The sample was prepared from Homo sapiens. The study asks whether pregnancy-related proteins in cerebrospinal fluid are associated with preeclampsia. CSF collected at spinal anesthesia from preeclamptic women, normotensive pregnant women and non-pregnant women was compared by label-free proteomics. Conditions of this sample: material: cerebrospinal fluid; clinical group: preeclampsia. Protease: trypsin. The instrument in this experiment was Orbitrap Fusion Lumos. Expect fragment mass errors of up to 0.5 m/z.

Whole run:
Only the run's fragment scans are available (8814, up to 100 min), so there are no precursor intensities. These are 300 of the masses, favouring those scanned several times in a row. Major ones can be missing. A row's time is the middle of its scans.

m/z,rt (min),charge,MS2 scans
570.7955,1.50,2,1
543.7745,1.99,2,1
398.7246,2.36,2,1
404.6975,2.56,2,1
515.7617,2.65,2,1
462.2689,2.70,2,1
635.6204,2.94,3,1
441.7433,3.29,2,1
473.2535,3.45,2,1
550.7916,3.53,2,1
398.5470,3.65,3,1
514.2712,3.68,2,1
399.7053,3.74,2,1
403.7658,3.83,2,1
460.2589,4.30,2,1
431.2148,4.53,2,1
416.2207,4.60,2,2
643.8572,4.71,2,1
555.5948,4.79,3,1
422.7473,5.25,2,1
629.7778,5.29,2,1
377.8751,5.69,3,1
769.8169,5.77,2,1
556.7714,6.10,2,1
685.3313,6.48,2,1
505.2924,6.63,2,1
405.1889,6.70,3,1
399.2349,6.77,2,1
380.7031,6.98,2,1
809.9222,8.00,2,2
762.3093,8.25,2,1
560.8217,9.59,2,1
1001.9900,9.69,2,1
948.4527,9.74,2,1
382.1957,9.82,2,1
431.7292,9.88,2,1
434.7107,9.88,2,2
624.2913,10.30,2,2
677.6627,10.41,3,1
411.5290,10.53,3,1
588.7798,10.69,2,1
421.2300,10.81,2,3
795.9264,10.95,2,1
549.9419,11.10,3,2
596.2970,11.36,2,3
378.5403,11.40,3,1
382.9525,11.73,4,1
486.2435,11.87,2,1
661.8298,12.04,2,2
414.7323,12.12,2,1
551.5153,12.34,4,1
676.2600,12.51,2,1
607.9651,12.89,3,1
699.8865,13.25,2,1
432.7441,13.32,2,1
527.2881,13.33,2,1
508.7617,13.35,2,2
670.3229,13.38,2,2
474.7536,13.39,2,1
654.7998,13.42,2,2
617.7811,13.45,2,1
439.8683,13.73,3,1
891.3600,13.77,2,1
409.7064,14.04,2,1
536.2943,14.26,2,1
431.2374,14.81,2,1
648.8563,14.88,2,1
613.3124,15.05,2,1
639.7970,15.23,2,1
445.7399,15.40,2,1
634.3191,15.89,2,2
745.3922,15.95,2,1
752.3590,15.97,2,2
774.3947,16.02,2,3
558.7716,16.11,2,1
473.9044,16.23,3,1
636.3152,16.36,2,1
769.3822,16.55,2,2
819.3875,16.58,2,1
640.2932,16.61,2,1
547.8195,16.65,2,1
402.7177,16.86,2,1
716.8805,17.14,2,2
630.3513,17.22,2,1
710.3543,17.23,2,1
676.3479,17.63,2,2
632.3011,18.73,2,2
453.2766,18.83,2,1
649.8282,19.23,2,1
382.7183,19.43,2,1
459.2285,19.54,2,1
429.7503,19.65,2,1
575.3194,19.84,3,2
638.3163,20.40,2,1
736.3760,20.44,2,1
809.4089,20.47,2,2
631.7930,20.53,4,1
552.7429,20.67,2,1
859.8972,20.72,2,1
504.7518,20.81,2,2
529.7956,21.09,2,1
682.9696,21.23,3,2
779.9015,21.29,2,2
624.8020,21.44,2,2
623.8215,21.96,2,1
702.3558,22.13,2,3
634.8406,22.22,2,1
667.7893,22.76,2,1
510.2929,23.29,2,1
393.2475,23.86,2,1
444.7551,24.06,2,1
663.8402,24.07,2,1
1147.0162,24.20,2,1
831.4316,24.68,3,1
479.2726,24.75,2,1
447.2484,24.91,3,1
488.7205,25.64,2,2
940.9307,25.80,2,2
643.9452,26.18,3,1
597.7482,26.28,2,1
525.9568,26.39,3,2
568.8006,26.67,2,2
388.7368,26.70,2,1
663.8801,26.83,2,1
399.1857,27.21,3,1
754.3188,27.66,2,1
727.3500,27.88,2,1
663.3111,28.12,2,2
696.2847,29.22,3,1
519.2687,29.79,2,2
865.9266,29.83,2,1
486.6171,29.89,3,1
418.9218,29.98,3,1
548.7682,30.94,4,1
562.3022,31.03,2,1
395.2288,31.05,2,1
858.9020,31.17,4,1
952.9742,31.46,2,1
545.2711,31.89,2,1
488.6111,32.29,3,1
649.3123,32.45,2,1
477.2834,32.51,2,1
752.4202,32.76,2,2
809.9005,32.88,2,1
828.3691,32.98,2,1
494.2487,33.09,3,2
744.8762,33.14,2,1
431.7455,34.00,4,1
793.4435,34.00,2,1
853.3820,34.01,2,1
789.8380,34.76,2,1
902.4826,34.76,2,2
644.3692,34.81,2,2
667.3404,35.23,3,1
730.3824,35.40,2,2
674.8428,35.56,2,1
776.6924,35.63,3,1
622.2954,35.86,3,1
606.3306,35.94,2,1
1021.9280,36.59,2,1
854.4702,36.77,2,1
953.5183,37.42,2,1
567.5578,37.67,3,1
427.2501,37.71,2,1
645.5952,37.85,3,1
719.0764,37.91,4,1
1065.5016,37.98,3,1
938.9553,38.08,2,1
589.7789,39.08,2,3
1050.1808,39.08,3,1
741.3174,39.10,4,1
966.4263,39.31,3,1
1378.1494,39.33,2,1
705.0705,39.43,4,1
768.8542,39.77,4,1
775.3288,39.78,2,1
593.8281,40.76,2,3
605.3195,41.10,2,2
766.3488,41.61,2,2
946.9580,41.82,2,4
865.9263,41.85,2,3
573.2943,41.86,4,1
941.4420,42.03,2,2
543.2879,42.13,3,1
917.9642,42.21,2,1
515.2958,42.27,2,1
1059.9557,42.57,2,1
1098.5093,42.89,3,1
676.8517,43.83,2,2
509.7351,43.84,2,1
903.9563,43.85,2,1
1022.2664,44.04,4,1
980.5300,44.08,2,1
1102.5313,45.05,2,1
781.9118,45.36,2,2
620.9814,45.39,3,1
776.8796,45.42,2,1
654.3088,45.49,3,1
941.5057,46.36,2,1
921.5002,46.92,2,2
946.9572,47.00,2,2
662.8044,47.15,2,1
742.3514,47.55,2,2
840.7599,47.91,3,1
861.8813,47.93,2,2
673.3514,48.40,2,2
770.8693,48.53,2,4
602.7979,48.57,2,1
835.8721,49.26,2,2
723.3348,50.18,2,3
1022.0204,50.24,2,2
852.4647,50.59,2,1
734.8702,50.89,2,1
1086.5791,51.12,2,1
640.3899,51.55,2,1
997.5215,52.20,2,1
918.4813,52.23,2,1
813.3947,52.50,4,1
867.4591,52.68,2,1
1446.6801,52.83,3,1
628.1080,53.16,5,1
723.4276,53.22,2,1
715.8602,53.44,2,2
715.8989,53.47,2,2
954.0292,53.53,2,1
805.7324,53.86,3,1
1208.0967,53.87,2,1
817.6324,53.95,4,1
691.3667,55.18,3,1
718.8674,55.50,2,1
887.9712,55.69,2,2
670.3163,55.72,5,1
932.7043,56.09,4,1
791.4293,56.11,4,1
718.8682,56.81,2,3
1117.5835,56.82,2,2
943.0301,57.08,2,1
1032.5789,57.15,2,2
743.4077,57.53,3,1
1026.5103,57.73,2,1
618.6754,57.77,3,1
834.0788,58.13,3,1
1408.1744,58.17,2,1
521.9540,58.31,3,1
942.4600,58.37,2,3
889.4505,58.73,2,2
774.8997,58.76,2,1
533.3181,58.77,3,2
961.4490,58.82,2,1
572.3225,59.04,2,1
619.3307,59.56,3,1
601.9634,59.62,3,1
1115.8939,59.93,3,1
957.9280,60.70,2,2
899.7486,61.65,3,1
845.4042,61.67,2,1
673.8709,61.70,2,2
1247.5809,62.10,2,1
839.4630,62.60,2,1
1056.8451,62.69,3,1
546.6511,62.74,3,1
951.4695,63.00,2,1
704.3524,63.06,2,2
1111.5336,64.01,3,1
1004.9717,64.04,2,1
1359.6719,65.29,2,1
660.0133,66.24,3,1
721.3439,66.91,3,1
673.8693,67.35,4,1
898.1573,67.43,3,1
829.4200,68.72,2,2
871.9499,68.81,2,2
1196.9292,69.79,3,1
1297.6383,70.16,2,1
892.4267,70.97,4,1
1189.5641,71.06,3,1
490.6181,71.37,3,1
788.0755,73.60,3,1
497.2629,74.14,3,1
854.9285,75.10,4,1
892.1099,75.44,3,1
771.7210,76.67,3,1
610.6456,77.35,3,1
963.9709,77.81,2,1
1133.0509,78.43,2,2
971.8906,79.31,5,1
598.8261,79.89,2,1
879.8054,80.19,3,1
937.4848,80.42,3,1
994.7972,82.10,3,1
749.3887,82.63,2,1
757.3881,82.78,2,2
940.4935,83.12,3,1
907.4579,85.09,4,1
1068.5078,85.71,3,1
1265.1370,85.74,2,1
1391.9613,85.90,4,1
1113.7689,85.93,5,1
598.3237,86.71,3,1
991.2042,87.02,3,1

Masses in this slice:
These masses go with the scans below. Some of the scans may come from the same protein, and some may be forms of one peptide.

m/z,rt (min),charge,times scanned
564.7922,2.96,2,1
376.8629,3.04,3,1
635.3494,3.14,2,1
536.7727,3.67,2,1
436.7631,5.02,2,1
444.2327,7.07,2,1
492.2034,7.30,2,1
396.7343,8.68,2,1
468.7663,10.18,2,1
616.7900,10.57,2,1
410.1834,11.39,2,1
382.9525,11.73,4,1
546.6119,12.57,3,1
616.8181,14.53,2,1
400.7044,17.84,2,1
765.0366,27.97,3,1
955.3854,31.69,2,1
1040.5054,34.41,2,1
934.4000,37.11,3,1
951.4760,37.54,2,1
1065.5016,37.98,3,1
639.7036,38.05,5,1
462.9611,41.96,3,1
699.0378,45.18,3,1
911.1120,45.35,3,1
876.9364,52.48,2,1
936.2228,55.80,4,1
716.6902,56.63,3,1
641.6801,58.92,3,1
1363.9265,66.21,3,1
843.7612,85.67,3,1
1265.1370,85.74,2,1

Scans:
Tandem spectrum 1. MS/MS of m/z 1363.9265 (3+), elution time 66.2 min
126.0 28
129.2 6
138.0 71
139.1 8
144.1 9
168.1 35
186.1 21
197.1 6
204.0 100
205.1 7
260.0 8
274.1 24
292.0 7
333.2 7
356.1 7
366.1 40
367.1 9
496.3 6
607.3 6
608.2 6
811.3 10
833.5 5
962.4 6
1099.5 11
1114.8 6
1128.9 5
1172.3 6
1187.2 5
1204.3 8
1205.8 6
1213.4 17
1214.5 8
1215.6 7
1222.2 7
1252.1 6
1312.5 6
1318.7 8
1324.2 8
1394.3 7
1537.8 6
Peak assignments: 274.1 b2-H2O; 1213.4 y10; 1099.5 y9; 811.3 y7; 1204.3 b10; 1318.7 b11; 1214.5 y10+i; 333.2 y3; 292.0 b2; 962.4 b8; 607.3 b5; 496.3 y4; 1312.5 y11; 833.5 b7; 1128.9 y20^2
Peptide candidates:
1. KYSLDPEEIENWVTEGPSEDEAVC[Carbamidomethyl]VNC[Carbamidomethyl]QNNSYGEK, very likely, 90%
From: Multiple epidermal growth factor-like domains protein 8 (MEGF8, Q7Z7M0)

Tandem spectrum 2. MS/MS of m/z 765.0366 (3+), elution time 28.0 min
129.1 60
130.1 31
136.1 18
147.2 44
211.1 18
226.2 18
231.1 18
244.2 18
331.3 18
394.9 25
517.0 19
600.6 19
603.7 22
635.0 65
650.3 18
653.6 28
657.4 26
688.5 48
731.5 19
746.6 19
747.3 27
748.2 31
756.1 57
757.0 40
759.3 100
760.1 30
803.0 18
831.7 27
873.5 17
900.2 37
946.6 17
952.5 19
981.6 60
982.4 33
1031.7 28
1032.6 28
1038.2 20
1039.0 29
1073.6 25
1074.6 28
Peak assignments: 759.3 precursor-H2O^3; 129.1 y1-H2O; 147.2 y1; 653.6 y12^2; 603.7 y11^2; 517.0 y9^2; 136.1 Y immonium; 946.6 y17^2; 873.5 b8
Peptide candidates:
1. GTDKEQDVDVSSHSYTINGLK, very likely, 90%
From: Neogenin (NEO1, Q92859)

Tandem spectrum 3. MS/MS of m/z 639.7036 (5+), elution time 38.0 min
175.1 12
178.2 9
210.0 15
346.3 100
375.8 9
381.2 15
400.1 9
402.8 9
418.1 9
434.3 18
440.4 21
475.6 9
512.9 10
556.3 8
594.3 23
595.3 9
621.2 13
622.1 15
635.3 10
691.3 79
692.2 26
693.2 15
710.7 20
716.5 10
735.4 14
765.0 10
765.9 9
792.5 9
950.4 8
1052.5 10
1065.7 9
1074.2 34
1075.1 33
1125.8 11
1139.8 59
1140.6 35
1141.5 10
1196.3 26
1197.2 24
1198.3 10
Peak assignments: 346.3 y6^2; 691.3 y6; 1139.8 b21^2; 1074.2 b20^2; 692.2 y6+i; 1196.3 b22^2; 594.3 y5; 440.4 b7^2; 434.3 y4; 622.1 b5; 735.4 b13^2; 175.1 y1; 716.5 b20^3; 475.6 b8^2; 595.3 y5+i; 375.8 b6^2; 402.8 y7^2; 950.4 b8
Peptide candidates:
1. RHQEAQEAC[Carbamidomethyl]SSQGLILHGSGMLLPC[Carbamidomethyl]GSDR, near certain, 99%
From: Amyloid beta precursor like protein 1 (APLP1, P51693)

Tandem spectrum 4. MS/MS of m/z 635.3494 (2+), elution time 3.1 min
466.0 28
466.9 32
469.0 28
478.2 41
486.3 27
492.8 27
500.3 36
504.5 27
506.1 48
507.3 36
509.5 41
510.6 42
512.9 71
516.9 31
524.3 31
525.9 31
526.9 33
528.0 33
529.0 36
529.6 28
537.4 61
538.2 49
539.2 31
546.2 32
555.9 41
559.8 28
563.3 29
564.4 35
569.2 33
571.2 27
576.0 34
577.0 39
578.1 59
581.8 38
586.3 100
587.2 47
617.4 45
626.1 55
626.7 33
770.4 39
Peak assignments: 770.4 y9; 500.3 b5; 626.7 precursor-H2O^2; 571.2 y13^2
Peptide candidates:
1. KGDKAPGGGGANLK, very likely, 90%
From: C-type natriuretic peptide (NPPC, P23582)

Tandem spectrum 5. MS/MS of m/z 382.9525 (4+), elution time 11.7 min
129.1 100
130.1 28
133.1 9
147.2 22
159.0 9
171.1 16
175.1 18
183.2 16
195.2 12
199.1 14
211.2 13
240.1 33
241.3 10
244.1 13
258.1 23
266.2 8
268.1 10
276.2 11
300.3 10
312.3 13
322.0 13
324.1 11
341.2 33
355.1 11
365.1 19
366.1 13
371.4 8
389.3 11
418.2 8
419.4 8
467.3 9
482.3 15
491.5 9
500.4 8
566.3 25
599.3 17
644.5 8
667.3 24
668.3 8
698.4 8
Peak assignments: 129.1 y1-H2O; 240.1 b2-H2O; 258.1 b2; 147.2 y1; 211.2 b3^2; 312.3 b5^2; 195.2 y3^2; 389.3 y3; 371.4 y3-H2O; 418.2 y7^2
Peptide candidates:
1. KEYTTAFGLEELK, near certain, 99%
From: Putative uncharacterized protein C8orf89 (C8orf89, P0DMQ9)

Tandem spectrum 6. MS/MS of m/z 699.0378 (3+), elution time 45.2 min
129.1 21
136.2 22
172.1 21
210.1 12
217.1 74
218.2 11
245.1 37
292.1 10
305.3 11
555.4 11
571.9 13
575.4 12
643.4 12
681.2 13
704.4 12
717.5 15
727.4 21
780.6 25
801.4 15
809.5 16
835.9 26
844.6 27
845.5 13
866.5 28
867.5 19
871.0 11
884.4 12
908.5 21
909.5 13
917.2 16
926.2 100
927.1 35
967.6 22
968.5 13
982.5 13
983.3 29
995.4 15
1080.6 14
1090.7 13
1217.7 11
Peak assignments: 926.2 y16^2; 217.1 a2; 245.1 b2; 866.5 y8; 844.6 y15^2; 780.6 y14^2; 136.2 Y immonium; 967.6 y9; 129.1 y1-H2O; 867.5 y8+i; 917.2 y16-H2O^2; 1080.6 y10; 968.5 y9+i; 982.5 y17^2; 305.3 y3; 555.4 y5; 1217.7 y11
Peptide candidates:
1. MLYQNDLHLTPTLHLTGK, near certain, 99%
From: Contactin-2 (CNTN2, Q02246)

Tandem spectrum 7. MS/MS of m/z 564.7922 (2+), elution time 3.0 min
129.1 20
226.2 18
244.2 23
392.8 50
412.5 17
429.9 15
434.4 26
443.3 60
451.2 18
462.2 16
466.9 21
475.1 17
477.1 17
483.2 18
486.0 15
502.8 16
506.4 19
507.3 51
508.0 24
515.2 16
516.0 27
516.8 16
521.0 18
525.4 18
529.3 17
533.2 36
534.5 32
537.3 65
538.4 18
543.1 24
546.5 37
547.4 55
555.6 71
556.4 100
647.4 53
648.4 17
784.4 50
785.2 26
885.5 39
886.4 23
Peak assignments: 555.6 precursor-H2O^2; 443.3 y8^2; 647.4 y6; 507.3 y9^2; 784.4 y7; 392.8 y7^2; 885.5 y8; 533.2 y5; 434.4 b8^2 or y8-H2O^2; 785.2 y7+i; 244.2 b2 or y2-H2O; 886.4 y8+i; 226.2 b2-H2O; 648.4 y6+i; 462.2 y4
Peptide candidates:
1. DKTHNALSSR, near certain, 99%
From: Reelin (RELN, P78509)

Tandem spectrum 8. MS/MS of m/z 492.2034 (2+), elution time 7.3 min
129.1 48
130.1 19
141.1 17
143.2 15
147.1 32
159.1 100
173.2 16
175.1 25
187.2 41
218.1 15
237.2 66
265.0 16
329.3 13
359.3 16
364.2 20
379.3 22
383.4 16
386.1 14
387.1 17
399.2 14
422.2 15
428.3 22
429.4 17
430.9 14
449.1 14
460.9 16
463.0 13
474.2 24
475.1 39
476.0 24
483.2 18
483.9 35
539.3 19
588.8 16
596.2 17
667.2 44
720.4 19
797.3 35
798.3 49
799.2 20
Peak assignments: 159.1 a2; 129.1 y1-H2O; 187.2 b2; 797.3 y7; 147.1 y1; 483.2 precursor-H2O^2; 387.1 b4; 399.2 y7^2
Peptide candidates:
1. EGAEM[Oxidation]ESSK, toss-up, 40%
2. DM[Oxidation]VC[Carbamidomethyl]AGDAK as its M+1 isotope, long shot, 5%
From: Nucleotide exchange factor SIL1 (SIL1, Q9H173), if the peptide is right

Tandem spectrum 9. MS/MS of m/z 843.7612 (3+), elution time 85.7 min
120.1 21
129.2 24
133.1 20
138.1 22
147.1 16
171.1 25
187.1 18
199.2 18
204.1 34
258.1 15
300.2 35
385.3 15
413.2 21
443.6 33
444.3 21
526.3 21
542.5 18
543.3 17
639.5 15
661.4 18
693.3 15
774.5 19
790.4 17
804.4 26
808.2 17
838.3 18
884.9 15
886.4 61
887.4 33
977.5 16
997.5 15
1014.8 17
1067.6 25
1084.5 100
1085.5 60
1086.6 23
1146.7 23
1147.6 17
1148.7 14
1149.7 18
Peak assignments: 1084.5 y9; 886.4 y7; 1085.5 y9+i; 300.2 b3; 887.4 y7+i; 443.6 y7^2; 129.2 y1-H2O; 1146.7 b10; 120.1 F immonium; 413.2 b4; 526.3 b5; 661.4 y5; 187.1 b2; 1147.6 b10+i; 147.1 y1; 639.5 b6
Peptide candidates:
1. GEILLLEC[Carbamidomethyl]FAEGLPTPQVDWNK, very likely, 90%
From: Neural cell adhesion molecule L1-like protein (CHL1, O00533)

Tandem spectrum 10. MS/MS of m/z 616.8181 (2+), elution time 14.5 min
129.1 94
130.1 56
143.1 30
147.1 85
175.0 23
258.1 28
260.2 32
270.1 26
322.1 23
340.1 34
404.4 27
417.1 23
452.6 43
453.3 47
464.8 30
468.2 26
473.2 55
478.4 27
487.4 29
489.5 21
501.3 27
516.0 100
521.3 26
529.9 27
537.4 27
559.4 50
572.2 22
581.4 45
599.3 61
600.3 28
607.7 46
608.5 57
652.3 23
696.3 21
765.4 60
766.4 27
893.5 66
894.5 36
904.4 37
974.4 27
Peak assignments: 516.0 y8^2; 129.1 y1-H2O; 147.1 y1; 893.5 y7; 765.4 y6; 559.4 y9^2; 607.7 precursor-H2O^2; 581.4 b5; 894.5 y7+i; 340.1 b3; 260.2 y2; 487.4 b8^2; 766.4 y6+i; 537.4 y4; 468.2 b4; 175.0 a2; 652.3 y5; 322.1 b3-H2O; 696.3 b6
Peptide candidates:
1. DSHKIDNYLK, near certain, 99%
From: Prolactin (PRL, P01236)

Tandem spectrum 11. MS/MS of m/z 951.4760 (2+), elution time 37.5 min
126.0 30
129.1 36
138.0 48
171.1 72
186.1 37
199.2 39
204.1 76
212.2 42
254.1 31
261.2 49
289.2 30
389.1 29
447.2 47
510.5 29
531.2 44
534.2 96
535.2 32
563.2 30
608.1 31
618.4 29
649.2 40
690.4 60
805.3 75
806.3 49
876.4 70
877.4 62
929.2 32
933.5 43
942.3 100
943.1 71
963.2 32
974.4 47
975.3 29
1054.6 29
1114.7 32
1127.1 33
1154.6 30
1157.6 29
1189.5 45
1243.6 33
Peak assignments: 942.3 precursor-H2O^2; 534.2 y5; 261.2 y2 or a2; 447.2 y4; 129.1 y1-H2O; 535.2 y5+i; 963.2 y9; 289.2 b2; 1054.6 b9
Peptide candidates:
1. QC[Carbamidomethyl]LPLRGNDQSVSSVNK, very likely, 90%
From: Zinc finger MYM-type protein 1 (ZMYM1, Q5SVZ6)

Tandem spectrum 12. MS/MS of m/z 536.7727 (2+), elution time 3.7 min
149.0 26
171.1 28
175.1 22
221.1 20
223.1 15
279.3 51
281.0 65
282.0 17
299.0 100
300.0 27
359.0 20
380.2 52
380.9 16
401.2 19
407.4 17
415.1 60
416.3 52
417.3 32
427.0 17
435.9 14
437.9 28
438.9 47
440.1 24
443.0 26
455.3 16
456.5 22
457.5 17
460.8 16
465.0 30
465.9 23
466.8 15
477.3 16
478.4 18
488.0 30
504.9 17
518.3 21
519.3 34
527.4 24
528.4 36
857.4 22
Peak assignments: 528.4 y5; 488.0 b5; 175.1 y1; 401.2 b4
Peptide candidates:
1. AAEESGAKGPR, likely, 80%
2. VVDSDRPER, long shot, 5%
From: Trinucleotide repeat-containing gene 18 protein (TNRC18, O15417), if the peptide is right

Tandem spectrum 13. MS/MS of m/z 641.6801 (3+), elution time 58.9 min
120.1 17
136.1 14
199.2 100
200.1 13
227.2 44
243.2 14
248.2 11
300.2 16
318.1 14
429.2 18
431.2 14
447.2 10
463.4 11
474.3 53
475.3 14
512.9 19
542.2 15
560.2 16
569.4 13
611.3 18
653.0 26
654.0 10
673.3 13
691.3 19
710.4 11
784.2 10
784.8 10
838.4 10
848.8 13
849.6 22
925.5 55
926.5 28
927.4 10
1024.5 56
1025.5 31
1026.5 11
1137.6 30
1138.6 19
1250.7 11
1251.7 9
Peak assignments: 199.2 a2; 1024.5 y9; 925.5 y8; 474.3 y4; 227.2 b2; 1025.5 y9+i; 1137.6 y10; 926.5 y8+i; 1138.6 y10+i; 512.9 y9^2; 611.3 y5; 475.3 y4+i; 848.8 y15^2; 673.3 b6; 569.4 y10^2; 248.2 y2; 463.4 y8^2; 710.4 y6; 1250.7 y11; 838.4 y7; 784.8 y14^2; 1251.7 y11+i
Peptide candidates:
1. LLEGMELIVSQVHPETK, near certain, 99%
From: Prolactin (PRL, P01236)

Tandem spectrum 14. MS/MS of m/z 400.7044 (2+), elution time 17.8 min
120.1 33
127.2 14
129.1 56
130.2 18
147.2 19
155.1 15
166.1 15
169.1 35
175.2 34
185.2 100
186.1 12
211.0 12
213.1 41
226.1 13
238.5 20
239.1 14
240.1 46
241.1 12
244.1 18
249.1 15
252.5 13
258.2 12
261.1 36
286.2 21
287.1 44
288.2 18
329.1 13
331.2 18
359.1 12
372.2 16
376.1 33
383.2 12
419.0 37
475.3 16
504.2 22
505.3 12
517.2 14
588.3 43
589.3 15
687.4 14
Peak assignments: 185.2 a2; 588.3 y5; 213.1 b2; 175.2 y1; 331.2 y2; 589.3 y5+i; 517.2 y4
Peptide candidates:
1. DPAGERR, likely, 65%
From: Structure-specific endonuclease subunit EME2 (EME2, A4GXA9), if the peptide is right

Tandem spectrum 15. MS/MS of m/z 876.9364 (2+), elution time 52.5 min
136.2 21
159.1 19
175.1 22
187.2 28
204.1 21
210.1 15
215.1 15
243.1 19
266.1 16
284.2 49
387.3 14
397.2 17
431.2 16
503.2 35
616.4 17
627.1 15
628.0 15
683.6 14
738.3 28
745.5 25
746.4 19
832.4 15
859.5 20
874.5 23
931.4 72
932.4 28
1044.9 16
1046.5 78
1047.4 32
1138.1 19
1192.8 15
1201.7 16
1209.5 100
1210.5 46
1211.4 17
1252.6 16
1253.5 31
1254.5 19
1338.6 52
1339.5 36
Peak assignments: 1209.5 y11; 1046.5 y10; 931.4 y9; 1338.6 y12; 284.2 b3-H2O; 1210.5 y11+i; 1339.5 y12+i; 503.2 y5; 1047.4 y10+i; 932.4 y9+i; 745.5 y7; 874.5 y8; 175.1 y1; 136.2 Y immonium; 397.2 b4-H2O; 616.4 y6
Peptide candidates:
1. LSTLEYDGEEISGLAR, near certain, 99%
From: Semaphorin-6D (SEMA6D, Q8NFY4)

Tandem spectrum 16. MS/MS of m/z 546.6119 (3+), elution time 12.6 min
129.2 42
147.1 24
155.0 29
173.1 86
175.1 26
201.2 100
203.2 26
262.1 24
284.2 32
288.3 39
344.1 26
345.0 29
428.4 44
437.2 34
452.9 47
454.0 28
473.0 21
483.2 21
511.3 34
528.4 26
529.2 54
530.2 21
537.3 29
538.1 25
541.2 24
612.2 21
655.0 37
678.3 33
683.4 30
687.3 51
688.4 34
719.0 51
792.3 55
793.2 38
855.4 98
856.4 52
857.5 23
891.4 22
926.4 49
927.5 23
Peak assignments: 201.2 b2; 855.4 y8; 173.1 a2; 856.4 y8+i; 687.3 y6; 719.0 y15^2; 926.4 y9; 428.4 y8^2; 655.0 y13^2; 437.2 y13^3; 683.4 y14^2; 537.3 b6-H2O; 344.1 y6^2; 147.1 y1; 927.5 y9+i; 612.2 b7
Peptide candidates:
1. AEAGPEGVAPAPEGEKK as its M+1 isotope, very likely, 90%
2. EASGYFHTLRAVMR, long shot, 5%
From: Hypoxia up-regulated protein 1 (HYOU1, Q9Y4L1)

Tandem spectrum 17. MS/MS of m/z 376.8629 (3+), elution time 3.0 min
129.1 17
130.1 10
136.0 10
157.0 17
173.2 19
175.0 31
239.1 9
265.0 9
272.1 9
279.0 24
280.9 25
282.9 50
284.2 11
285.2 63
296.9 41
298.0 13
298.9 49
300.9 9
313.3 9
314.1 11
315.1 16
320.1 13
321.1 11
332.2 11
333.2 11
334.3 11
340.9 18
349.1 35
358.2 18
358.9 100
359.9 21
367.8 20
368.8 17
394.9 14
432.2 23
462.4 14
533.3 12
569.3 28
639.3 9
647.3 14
Same neutral mass as scan 7, at another charge and at about the same time. Shared peaks include scan 7's y4, y5 and y6.
Peak assignments: 298.9 b5^2; 349.1 y3; 175.0 y1; 173.2 b3^2; 157.0 y1-H2O; 462.4 y4; 647.3 y6; 533.3 y5
Peptide candidates:
1. DKTHNALSSR, near certain, 99%
From: Reelin (RELN, P78509)

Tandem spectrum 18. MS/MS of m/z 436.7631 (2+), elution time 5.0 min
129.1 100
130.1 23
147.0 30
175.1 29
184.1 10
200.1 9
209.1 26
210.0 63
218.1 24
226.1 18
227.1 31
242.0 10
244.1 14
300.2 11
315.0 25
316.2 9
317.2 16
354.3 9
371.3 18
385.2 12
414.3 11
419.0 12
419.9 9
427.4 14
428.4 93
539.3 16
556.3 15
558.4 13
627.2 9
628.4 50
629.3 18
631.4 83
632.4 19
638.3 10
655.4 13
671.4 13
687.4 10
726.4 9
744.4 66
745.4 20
Peak assignments: 129.1 y1-H2O; 744.4 y7; 147.0 y1; 315.0 b3; 218.1 y2; 745.4 y7+i; 539.3 b5-NH3; 317.2 y3; 556.3 b5; 558.4 y5; 655.4 b6; 300.2 y3-NH3; 687.4 y6; 638.3 b6-NH3; 726.4 b7; 200.1 y2-H2O
Peptide candidates:
1. KGELQVAK, near certain, 99%
From: Protocadherin Fat 2 (FAT2, Q9NYQ8)

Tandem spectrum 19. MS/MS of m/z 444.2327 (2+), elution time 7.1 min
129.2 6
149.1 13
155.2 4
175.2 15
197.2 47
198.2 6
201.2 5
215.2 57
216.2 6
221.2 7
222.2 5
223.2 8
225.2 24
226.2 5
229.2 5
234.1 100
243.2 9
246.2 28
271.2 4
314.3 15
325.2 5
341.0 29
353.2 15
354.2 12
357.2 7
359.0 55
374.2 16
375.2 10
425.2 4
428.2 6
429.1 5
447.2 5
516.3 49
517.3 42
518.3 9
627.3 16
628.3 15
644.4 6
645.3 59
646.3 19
Peak assignments: 645.3 y6; 215.2 a2; 246.2 y2; 225.2 b2-H2O; 646.3 y6+i; 627.3 y6-H2O; 314.3 b3; 175.2 y1; 375.2 y3; 243.2 b2; 229.2 y2-NH3
Peptide candidates:
1. ELAAQEAR, near certain, 98%
From: Dual specificity calcium/calmodulin-dependent 3',5'-cyclic nucleotide phosphodiesterase 1A (PDE1A, P54750)

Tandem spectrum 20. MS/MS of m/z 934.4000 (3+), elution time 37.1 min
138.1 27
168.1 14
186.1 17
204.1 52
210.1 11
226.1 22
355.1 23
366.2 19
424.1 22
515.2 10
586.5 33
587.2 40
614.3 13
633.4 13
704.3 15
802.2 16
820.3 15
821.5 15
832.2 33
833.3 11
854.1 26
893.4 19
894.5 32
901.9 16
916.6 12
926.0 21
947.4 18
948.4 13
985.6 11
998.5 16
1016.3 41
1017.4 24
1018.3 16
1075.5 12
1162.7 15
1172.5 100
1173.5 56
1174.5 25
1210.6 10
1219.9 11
Peak assignments: 1172.5 y12; 1173.5 y12+i; 1016.3 b11; 587.2 y12^2; 832.2 y9; 1017.4 b11+i; 893.4 y17^2; 947.4 y10; 802.2 b9-H2O; 704.3 y7; 820.3 b9; 168.1 y2^2; 633.4 y6; 948.4 y10+i; 1075.5 y11; 210.1 b5^2; 833.3 y9+i; 985.6 b19^2
Peptide candidates:
1. C[Carbamidomethyl]GSGGPGSC[Carbamidomethyl]PVPQEC[Carbamidomethyl]VPQDGAAGAGLC[Carbamidomethyl]R, very likely, 90%
From: Multiple epidermal growth factor-like domains protein 8 (MEGF8, Q7Z7M0)

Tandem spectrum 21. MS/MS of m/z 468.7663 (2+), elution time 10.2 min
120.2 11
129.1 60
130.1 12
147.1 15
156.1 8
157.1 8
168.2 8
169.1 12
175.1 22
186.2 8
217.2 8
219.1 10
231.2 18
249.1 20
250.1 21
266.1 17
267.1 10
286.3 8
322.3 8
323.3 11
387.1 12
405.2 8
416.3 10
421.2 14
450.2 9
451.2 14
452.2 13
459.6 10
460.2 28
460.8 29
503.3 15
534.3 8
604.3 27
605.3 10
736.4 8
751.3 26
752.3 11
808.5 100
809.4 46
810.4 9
Peak assignments: 808.5 y7; 809.4 y7+i; 604.3 y5; 751.3 y6; 175.1 y1; 503.3 y4 or b5-H2O; 169.1 b2-NH3; 752.3 y6+i; 120.2 F immonium; 605.3 y5+i; 416.3 y3; 186.2 b2; 157.1 y1-H2O; 168.2 b2-H2O
Peptide candidates:
1. KGFTSLQR, near certain, 99%
From: SLIT and NTRK-like protein 1 (SLITRK1, Q96PX8)

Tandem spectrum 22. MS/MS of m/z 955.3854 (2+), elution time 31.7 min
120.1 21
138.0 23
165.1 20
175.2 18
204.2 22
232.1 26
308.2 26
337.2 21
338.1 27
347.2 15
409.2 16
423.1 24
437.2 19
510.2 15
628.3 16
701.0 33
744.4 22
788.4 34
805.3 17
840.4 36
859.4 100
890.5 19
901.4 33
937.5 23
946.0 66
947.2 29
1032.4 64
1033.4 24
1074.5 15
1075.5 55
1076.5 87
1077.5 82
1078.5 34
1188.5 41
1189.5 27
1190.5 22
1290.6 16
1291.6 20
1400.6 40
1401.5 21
Peak assignments: 946.0 precursor-H2O^2; 1032.4 y9; 1188.5 y11; 1400.6 y13; 788.4 y7; 701.0 y13^2; 901.4 y8; 1189.5 y11+i; 232.1 y2; 308.2 b2; 1033.4 y9+i; 423.1 b3; 744.4 y14^2; 1401.5 y13+i; 175.2 y1; 628.3 y6; 347.2 y3; 510.2 b4
Peptide candidates:
1. FC[Carbamidomethyl]DSPDGVMLC[Carbamidomethyl]GSHDGR, near certain, 99%
From: Reelin (RELN, P78509)

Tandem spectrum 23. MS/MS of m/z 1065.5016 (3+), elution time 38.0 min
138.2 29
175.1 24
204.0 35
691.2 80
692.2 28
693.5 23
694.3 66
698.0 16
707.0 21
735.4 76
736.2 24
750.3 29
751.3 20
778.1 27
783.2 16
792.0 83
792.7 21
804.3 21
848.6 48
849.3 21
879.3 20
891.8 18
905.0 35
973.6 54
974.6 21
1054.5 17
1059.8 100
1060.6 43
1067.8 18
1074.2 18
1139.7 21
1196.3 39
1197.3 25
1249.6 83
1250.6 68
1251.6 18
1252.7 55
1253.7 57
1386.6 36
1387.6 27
Same neutral mass as scan 3, at another charge and at about the same time. Recurring here: scan 3's b13^2, b20^2, b21^2, b22^2, y1 and y6.
Peak assignments: 1059.8 precursor-H2O^3; 1249.6 y12; 792.0 b14^2; 691.2 y6; 735.4 b13^2; 1250.6 y12+i; 1252.7 b23^2; 973.6 b17^2; 848.6 b15^2; 1196.3 b22^2; 1386.6 y13; 905.0 b16^2; 750.3 b6 or y14^2; 692.2 y6+i; 1387.6 y13+i; 175.1 y1; 1139.7 b21^2; 707.0 b12^2; 804.3 y7; 879.3 b7; 1074.2 b20^2; 891.8 y17^2; 783.2 b14-H2O^2 or b14-NH3^2
Peptide candidates:
1. RHQEAQEAC[Carbamidomethyl]SSQGLILHGSGMLLPC[Carbamidomethyl]GSDR, near certain, 99%
From: Amyloid beta precursor like protein 1 (APLP1, P51693)

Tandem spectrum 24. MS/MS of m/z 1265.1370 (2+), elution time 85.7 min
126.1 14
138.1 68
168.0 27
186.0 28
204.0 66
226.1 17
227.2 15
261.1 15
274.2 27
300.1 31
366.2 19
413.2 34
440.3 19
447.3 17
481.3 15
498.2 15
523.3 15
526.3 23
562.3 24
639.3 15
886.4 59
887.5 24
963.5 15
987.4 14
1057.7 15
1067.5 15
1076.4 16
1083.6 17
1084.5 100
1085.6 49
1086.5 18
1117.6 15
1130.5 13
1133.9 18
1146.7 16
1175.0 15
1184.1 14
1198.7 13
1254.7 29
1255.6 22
The same neutral mass as scan 9, at another charge and at about the same time. Recurring here: that scan's b3, b4, b5, b6, b10, y7 and y9.
Peak assignments: 1084.5 y9; 886.4 y7; 1085.6 y9+i; 413.2 b4; 300.1 b3; 1254.7 y11; 887.5 y7+i; 562.3 y4; 526.3 b5; 1255.6 y11+i; 447.3 y3; 1146.7 b10; 1067.5 y9-NH3; 639.3 b6; 261.1 y2; 498.2 a5; 1057.7 b9-H2O; 987.4 y8
Peptide candidates:
1. GEILLLEC[Carbamidomethyl]FAEGLPTPQVDWNK, near certain, 99%
From: Neural cell adhesion molecule L1-like protein (CHL1, O00533)

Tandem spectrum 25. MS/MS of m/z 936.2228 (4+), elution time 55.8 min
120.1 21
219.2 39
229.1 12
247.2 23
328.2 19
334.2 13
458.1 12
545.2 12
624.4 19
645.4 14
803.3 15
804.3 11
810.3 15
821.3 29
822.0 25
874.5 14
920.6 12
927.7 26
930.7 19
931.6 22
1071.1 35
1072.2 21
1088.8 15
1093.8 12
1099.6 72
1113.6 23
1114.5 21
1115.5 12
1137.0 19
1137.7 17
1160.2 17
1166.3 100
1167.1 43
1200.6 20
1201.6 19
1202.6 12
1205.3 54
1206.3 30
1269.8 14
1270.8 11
Peak assignments: 1166.3 y32^3; 1099.6 y30^3; 1205.3 y22^2; 219.2 a2; 1071.1 y19^2; 927.7 b18-H2O^2; 247.2 b2; 120.1 F immonium; 1137.0 y31^3; 1088.8 y9; 803.3 y6; 874.5 y7; 1269.8 y23^2; 334.2 b3; 1093.8 b21^2; 229.1 b2-H2O
Peptide candidates:
1. VFSLSGSYIHLEPVAGTLPC[Carbamidomethyl]GHTETITAHYTLNR, very likely, 90%
From: Pregnancy zone protein (PZP, P20742)

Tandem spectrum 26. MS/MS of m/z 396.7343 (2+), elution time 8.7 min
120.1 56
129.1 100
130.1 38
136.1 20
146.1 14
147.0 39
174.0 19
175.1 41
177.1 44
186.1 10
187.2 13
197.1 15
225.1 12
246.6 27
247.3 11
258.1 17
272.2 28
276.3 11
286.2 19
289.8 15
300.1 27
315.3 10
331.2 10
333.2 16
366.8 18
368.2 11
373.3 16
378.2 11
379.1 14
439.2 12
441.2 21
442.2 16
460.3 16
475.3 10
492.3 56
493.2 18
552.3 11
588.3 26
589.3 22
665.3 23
Peak assignments: 129.1 y1-H2O; 120.1 F immonium; 177.1 a2; 147.0 y1; 588.3 y5; 460.3 y4; 333.2 b3; 187.2 b2-H2O; 368.2 y6^2; 315.3 b3-H2O; 331.2 y3
Peptide candidates:
1. GFKEALK, near certain, 98%
From: Beta-1,4-glucuronyltransferase 1 (B4GAT1, O43505)

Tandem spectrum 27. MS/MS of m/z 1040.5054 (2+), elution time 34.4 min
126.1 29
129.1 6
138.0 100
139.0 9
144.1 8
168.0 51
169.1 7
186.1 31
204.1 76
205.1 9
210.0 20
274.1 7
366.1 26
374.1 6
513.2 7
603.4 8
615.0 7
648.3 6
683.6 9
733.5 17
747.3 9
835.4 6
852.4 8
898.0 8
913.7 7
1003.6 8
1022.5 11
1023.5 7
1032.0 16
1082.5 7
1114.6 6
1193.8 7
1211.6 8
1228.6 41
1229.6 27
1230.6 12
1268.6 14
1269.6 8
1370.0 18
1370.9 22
Peak assignments: 1228.6 y11; 603.4 y5; 852.4 b8; 1003.6 y9; 898.0 y16^2; 1211.6 y11-NH3; 615.0 y11^2; 835.4 b8-NH3; 374.1 y3; 129.1 y1-H2O; 1114.6 y10-NH3
Peptide candidates:
1. LGDSMANYPQGLDDKTNIK, very likely, 90%
From: Neuritin (NRN1, Q9NPD7)

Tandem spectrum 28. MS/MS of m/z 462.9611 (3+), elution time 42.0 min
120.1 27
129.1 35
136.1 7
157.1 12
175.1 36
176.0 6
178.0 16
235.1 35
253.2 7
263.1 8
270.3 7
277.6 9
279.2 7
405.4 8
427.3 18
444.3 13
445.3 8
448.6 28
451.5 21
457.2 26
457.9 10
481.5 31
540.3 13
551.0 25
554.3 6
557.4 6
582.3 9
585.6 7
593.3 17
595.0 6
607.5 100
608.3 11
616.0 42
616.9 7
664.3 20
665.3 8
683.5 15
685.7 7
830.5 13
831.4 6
Peak assignments: 616.0 y10^2; 175.1 y1; 129.1 a2; 481.5 y8^2; 120.1 F immonium; 457.2 precursor-H2O^3; 427.3 y3-NH3; 683.5 b7; 444.3 y3; 830.5 b8; 540.3 y4-NH3; 157.1 b2; 582.3 b6; 253.2 b3-NH3; 279.2 y4^2; 831.4 b8+i; 557.4 y4
Peptide candidates:
1. GVLRGVTFLLRR, near certain, 99%
From: Alpha-1B-glycoprotein (A1BG, P04217)

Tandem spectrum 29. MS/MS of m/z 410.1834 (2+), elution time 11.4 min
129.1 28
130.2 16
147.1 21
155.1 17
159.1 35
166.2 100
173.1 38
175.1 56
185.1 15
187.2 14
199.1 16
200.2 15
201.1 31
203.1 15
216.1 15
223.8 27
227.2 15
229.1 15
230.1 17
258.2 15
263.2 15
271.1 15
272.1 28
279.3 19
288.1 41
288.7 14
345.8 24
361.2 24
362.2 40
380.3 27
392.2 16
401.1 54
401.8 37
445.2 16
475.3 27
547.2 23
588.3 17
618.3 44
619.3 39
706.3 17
Peak assignments: 175.1 y1; 401.1 precursor-H2O^2; 288.1 b3; 619.3 y6; 173.1 a2; 201.1 b2; 475.3 y4; 345.8 y7^2
Peptide candidates:
1. EASGGDQR, very likely, 95%
From: Inactive serine protease 35 (PRSS35, Q8N3Z0)

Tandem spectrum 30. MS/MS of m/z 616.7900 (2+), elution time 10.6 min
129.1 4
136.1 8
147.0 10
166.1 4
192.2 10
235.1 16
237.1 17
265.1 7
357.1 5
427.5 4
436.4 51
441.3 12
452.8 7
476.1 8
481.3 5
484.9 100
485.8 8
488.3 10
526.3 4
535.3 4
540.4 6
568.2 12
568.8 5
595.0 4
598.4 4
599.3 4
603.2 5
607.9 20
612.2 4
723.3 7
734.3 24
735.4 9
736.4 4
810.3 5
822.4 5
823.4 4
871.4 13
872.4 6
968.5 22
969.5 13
Peak assignments: 484.9 y8^2; 436.4 y7^2; 734.3 y6; 968.5 y8; 607.9 precursor-H2O^2; 237.1 a2; 871.4 y7; 969.5 y8+i; 147.0 y1; 488.3 y4; 735.4 y6+i; 265.1 b2; 872.4 y7+i; 603.2 y5; 481.3 b4-H2O; 357.1 y3-NH3; 129.1 y1-H2O; 612.2 b5-H2O; 526.3 y9-H2O^2
Peptide candidates:
1. YTPHMDNQVK, near certain, 99%
From: Reelin (RELN, P78509)

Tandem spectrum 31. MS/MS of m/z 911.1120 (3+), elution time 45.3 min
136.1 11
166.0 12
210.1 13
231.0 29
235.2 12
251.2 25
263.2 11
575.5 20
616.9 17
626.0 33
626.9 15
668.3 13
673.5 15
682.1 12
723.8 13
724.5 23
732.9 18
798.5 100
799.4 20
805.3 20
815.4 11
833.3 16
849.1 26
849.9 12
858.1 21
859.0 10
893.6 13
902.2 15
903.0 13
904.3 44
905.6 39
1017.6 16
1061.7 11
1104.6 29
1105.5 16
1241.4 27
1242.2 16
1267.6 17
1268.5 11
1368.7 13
Peak assignments: 904.3 y8; 626.0 b11^2; 1104.6 y10; 1241.4 y22^2; 251.2 b2; 858.1 b15^2; 575.5 y5 or b10^2; 805.3 b14-H2O^2; 1267.6 y11; 1017.6 y9; 833.3 y7; 1105.5 y10+i; 673.5 b12-H2O^2; 723.8 b13-H2O^2; 1368.7 y12; 1268.5 y11+i; 136.1 Y immonium; 815.4 y7-H2O
Peptide candidates:
1. IHATDRDPQDTLTYSLAEEETLGR, very likely, 90%
From: Protocadherin Fat 2 (FAT2, Q9NYQ8)

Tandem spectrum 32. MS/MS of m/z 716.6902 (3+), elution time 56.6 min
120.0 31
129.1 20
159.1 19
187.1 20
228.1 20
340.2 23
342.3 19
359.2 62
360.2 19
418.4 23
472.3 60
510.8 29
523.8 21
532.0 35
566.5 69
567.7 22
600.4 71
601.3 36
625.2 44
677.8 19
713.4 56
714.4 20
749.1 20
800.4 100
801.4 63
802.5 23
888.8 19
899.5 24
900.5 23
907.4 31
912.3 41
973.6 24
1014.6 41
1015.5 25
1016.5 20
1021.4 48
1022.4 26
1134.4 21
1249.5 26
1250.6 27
Peak assignments: 800.4 y7; 600.4 y5; 801.4 y7+i; 359.2 y3; 472.3 y4; 713.4 y6; 625.2 b11^2; 1014.6 y9; 601.3 y5+i; 510.8 b9^2; 1015.5 y9+i; 899.5 y8; 714.4 y6+i; 187.1 b2; 360.2 y3+i; 342.3 y3-NH3; 677.8 y12^2; 159.1 a2
Peptide candidates:
1. DAPDHQELNLDVSLQLPSR as its M+1 isotope, very likely, 90%
From: Complement C3 (C3, P01024)

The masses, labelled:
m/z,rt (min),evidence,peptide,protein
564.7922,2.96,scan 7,DKTHNALSSR,RELN
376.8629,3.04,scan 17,DKTHNALSSR,RELN
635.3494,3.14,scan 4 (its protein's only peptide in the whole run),KGDKAPGGGGANLK,NPPC (rests on one peptide)
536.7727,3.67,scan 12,AAEESGAKGPR (uncertain),"TNRC18, if the peptide is right"
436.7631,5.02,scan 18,KGELQVAK,FAT2
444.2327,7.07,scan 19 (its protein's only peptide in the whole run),ELAAQEAR,PDE1A (rests on one peptide)
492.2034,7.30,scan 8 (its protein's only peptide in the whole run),EGAEM[Oxidation]ESSK (only a guess),"SIL1, if the peptide is right (rests on one peptide)"
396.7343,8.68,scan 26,GFKEALK,B4GAT1
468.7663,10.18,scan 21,KGFTSLQR,SLITRK1
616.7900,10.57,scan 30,YTPHMDNQVK,RELN
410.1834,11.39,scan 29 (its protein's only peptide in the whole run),EASGGDQR,PRSS35 (rests on one peptide)
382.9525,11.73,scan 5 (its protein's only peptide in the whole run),KEYTTAFGLEELK,C8orf89 (rests on one peptide)
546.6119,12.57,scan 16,AEAGPEGVAPAPEGEKK as its M+1 isotope,HYOU1
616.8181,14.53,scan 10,DSHKIDNYLK,PRL
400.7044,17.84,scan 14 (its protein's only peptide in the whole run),DPAGERR (uncertain),"EME2, if the peptide is right (rests on one peptide)"
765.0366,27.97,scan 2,GTDKEQDVDVSSHSYTINGLK,NEO1
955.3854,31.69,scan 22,FC[Carbamidomethyl]DSPDGVMLC[Carbamidomethyl]GSHDGR,RELN
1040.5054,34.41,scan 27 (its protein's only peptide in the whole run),LGDSMANYPQGLDDKTNIK,NRN1 (rests on one peptide)
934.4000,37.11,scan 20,C[Carbamidomethyl]GSGGPGSC[Carbamidomethyl]PVPQEC[Carbamidomethyl]VPQDGAAGAGLC[Carbamidomethyl]R,MEGF8
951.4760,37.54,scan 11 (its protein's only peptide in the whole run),QC[Carbamidomethyl]LPLRGNDQSVSSVNK,ZMYM1 (rests on one peptide)
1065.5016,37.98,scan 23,RHQEAQEAC[Carbamidomethyl]SSQGLILHGSGMLLPC[Carbamidomethyl]GSDR,APLP1
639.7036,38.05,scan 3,RHQEAQEAC[Carbamidomethyl]SSQGLILHGSGMLLPC[Carbamidomethyl]GSDR,APLP1
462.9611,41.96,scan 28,GVLRGVTFLLRR,A1BG
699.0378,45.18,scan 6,MLYQNDLHLTPTLHLTGK,CNTN2
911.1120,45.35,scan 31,IHATDRDPQDTLTYSLAEEETLGR,FAT2
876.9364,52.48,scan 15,LSTLEYDGEEISGLAR,SEMA6D
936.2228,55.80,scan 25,VFSLSGSYIHLEPVAGTLPC[Carbamidomethyl]GHTETITAHYTLNR,PZP
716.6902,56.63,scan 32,DAPDHQELNLDVSLQLPSR as its M+1 isotope,C3
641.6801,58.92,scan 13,LLEGMELIVSQVHPETK,PRL
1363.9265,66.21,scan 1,KYSLDPEEIENWVTEGPSEDEAVC[Carbamidomethyl]VNC[Carbamidomethyl]QNNSYGEK,MEGF8
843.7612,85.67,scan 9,GEILLLEC[Carbamidomethyl]FAEGLPTPQVDWNK,CHL1
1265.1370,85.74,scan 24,GEILLLEC[Carbamidomethyl]FAEGLPTPQVDWNK,CHL1

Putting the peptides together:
- Scans 1 and 20: 2 peptides of Multiple epidermal growth factor-like domains protein 8 (MEGF8, Q7Z7M0). These scans cover residues 1407-1434 and 2328-2362 of its 2845 residues.
- Scans 7, 17, 22 and 30: 3 peptides of Reelin (RELN, P78509). These scans cover residues 940-949, 2722-2738 and 3101-3110 of its 3460 residues.
- Scans 10 and 13: 2 peptides of Prolactin (PRL, P01236). These scans cover residues 154-170 and 206-215 of its 227 residues.
- Scans 18 and 31: 2 peptides of Protocadherin Fat 2 (FAT2, Q9NYQ8). These scans cover residues 3375-3382 and 3553-3576 of its 4349 residues.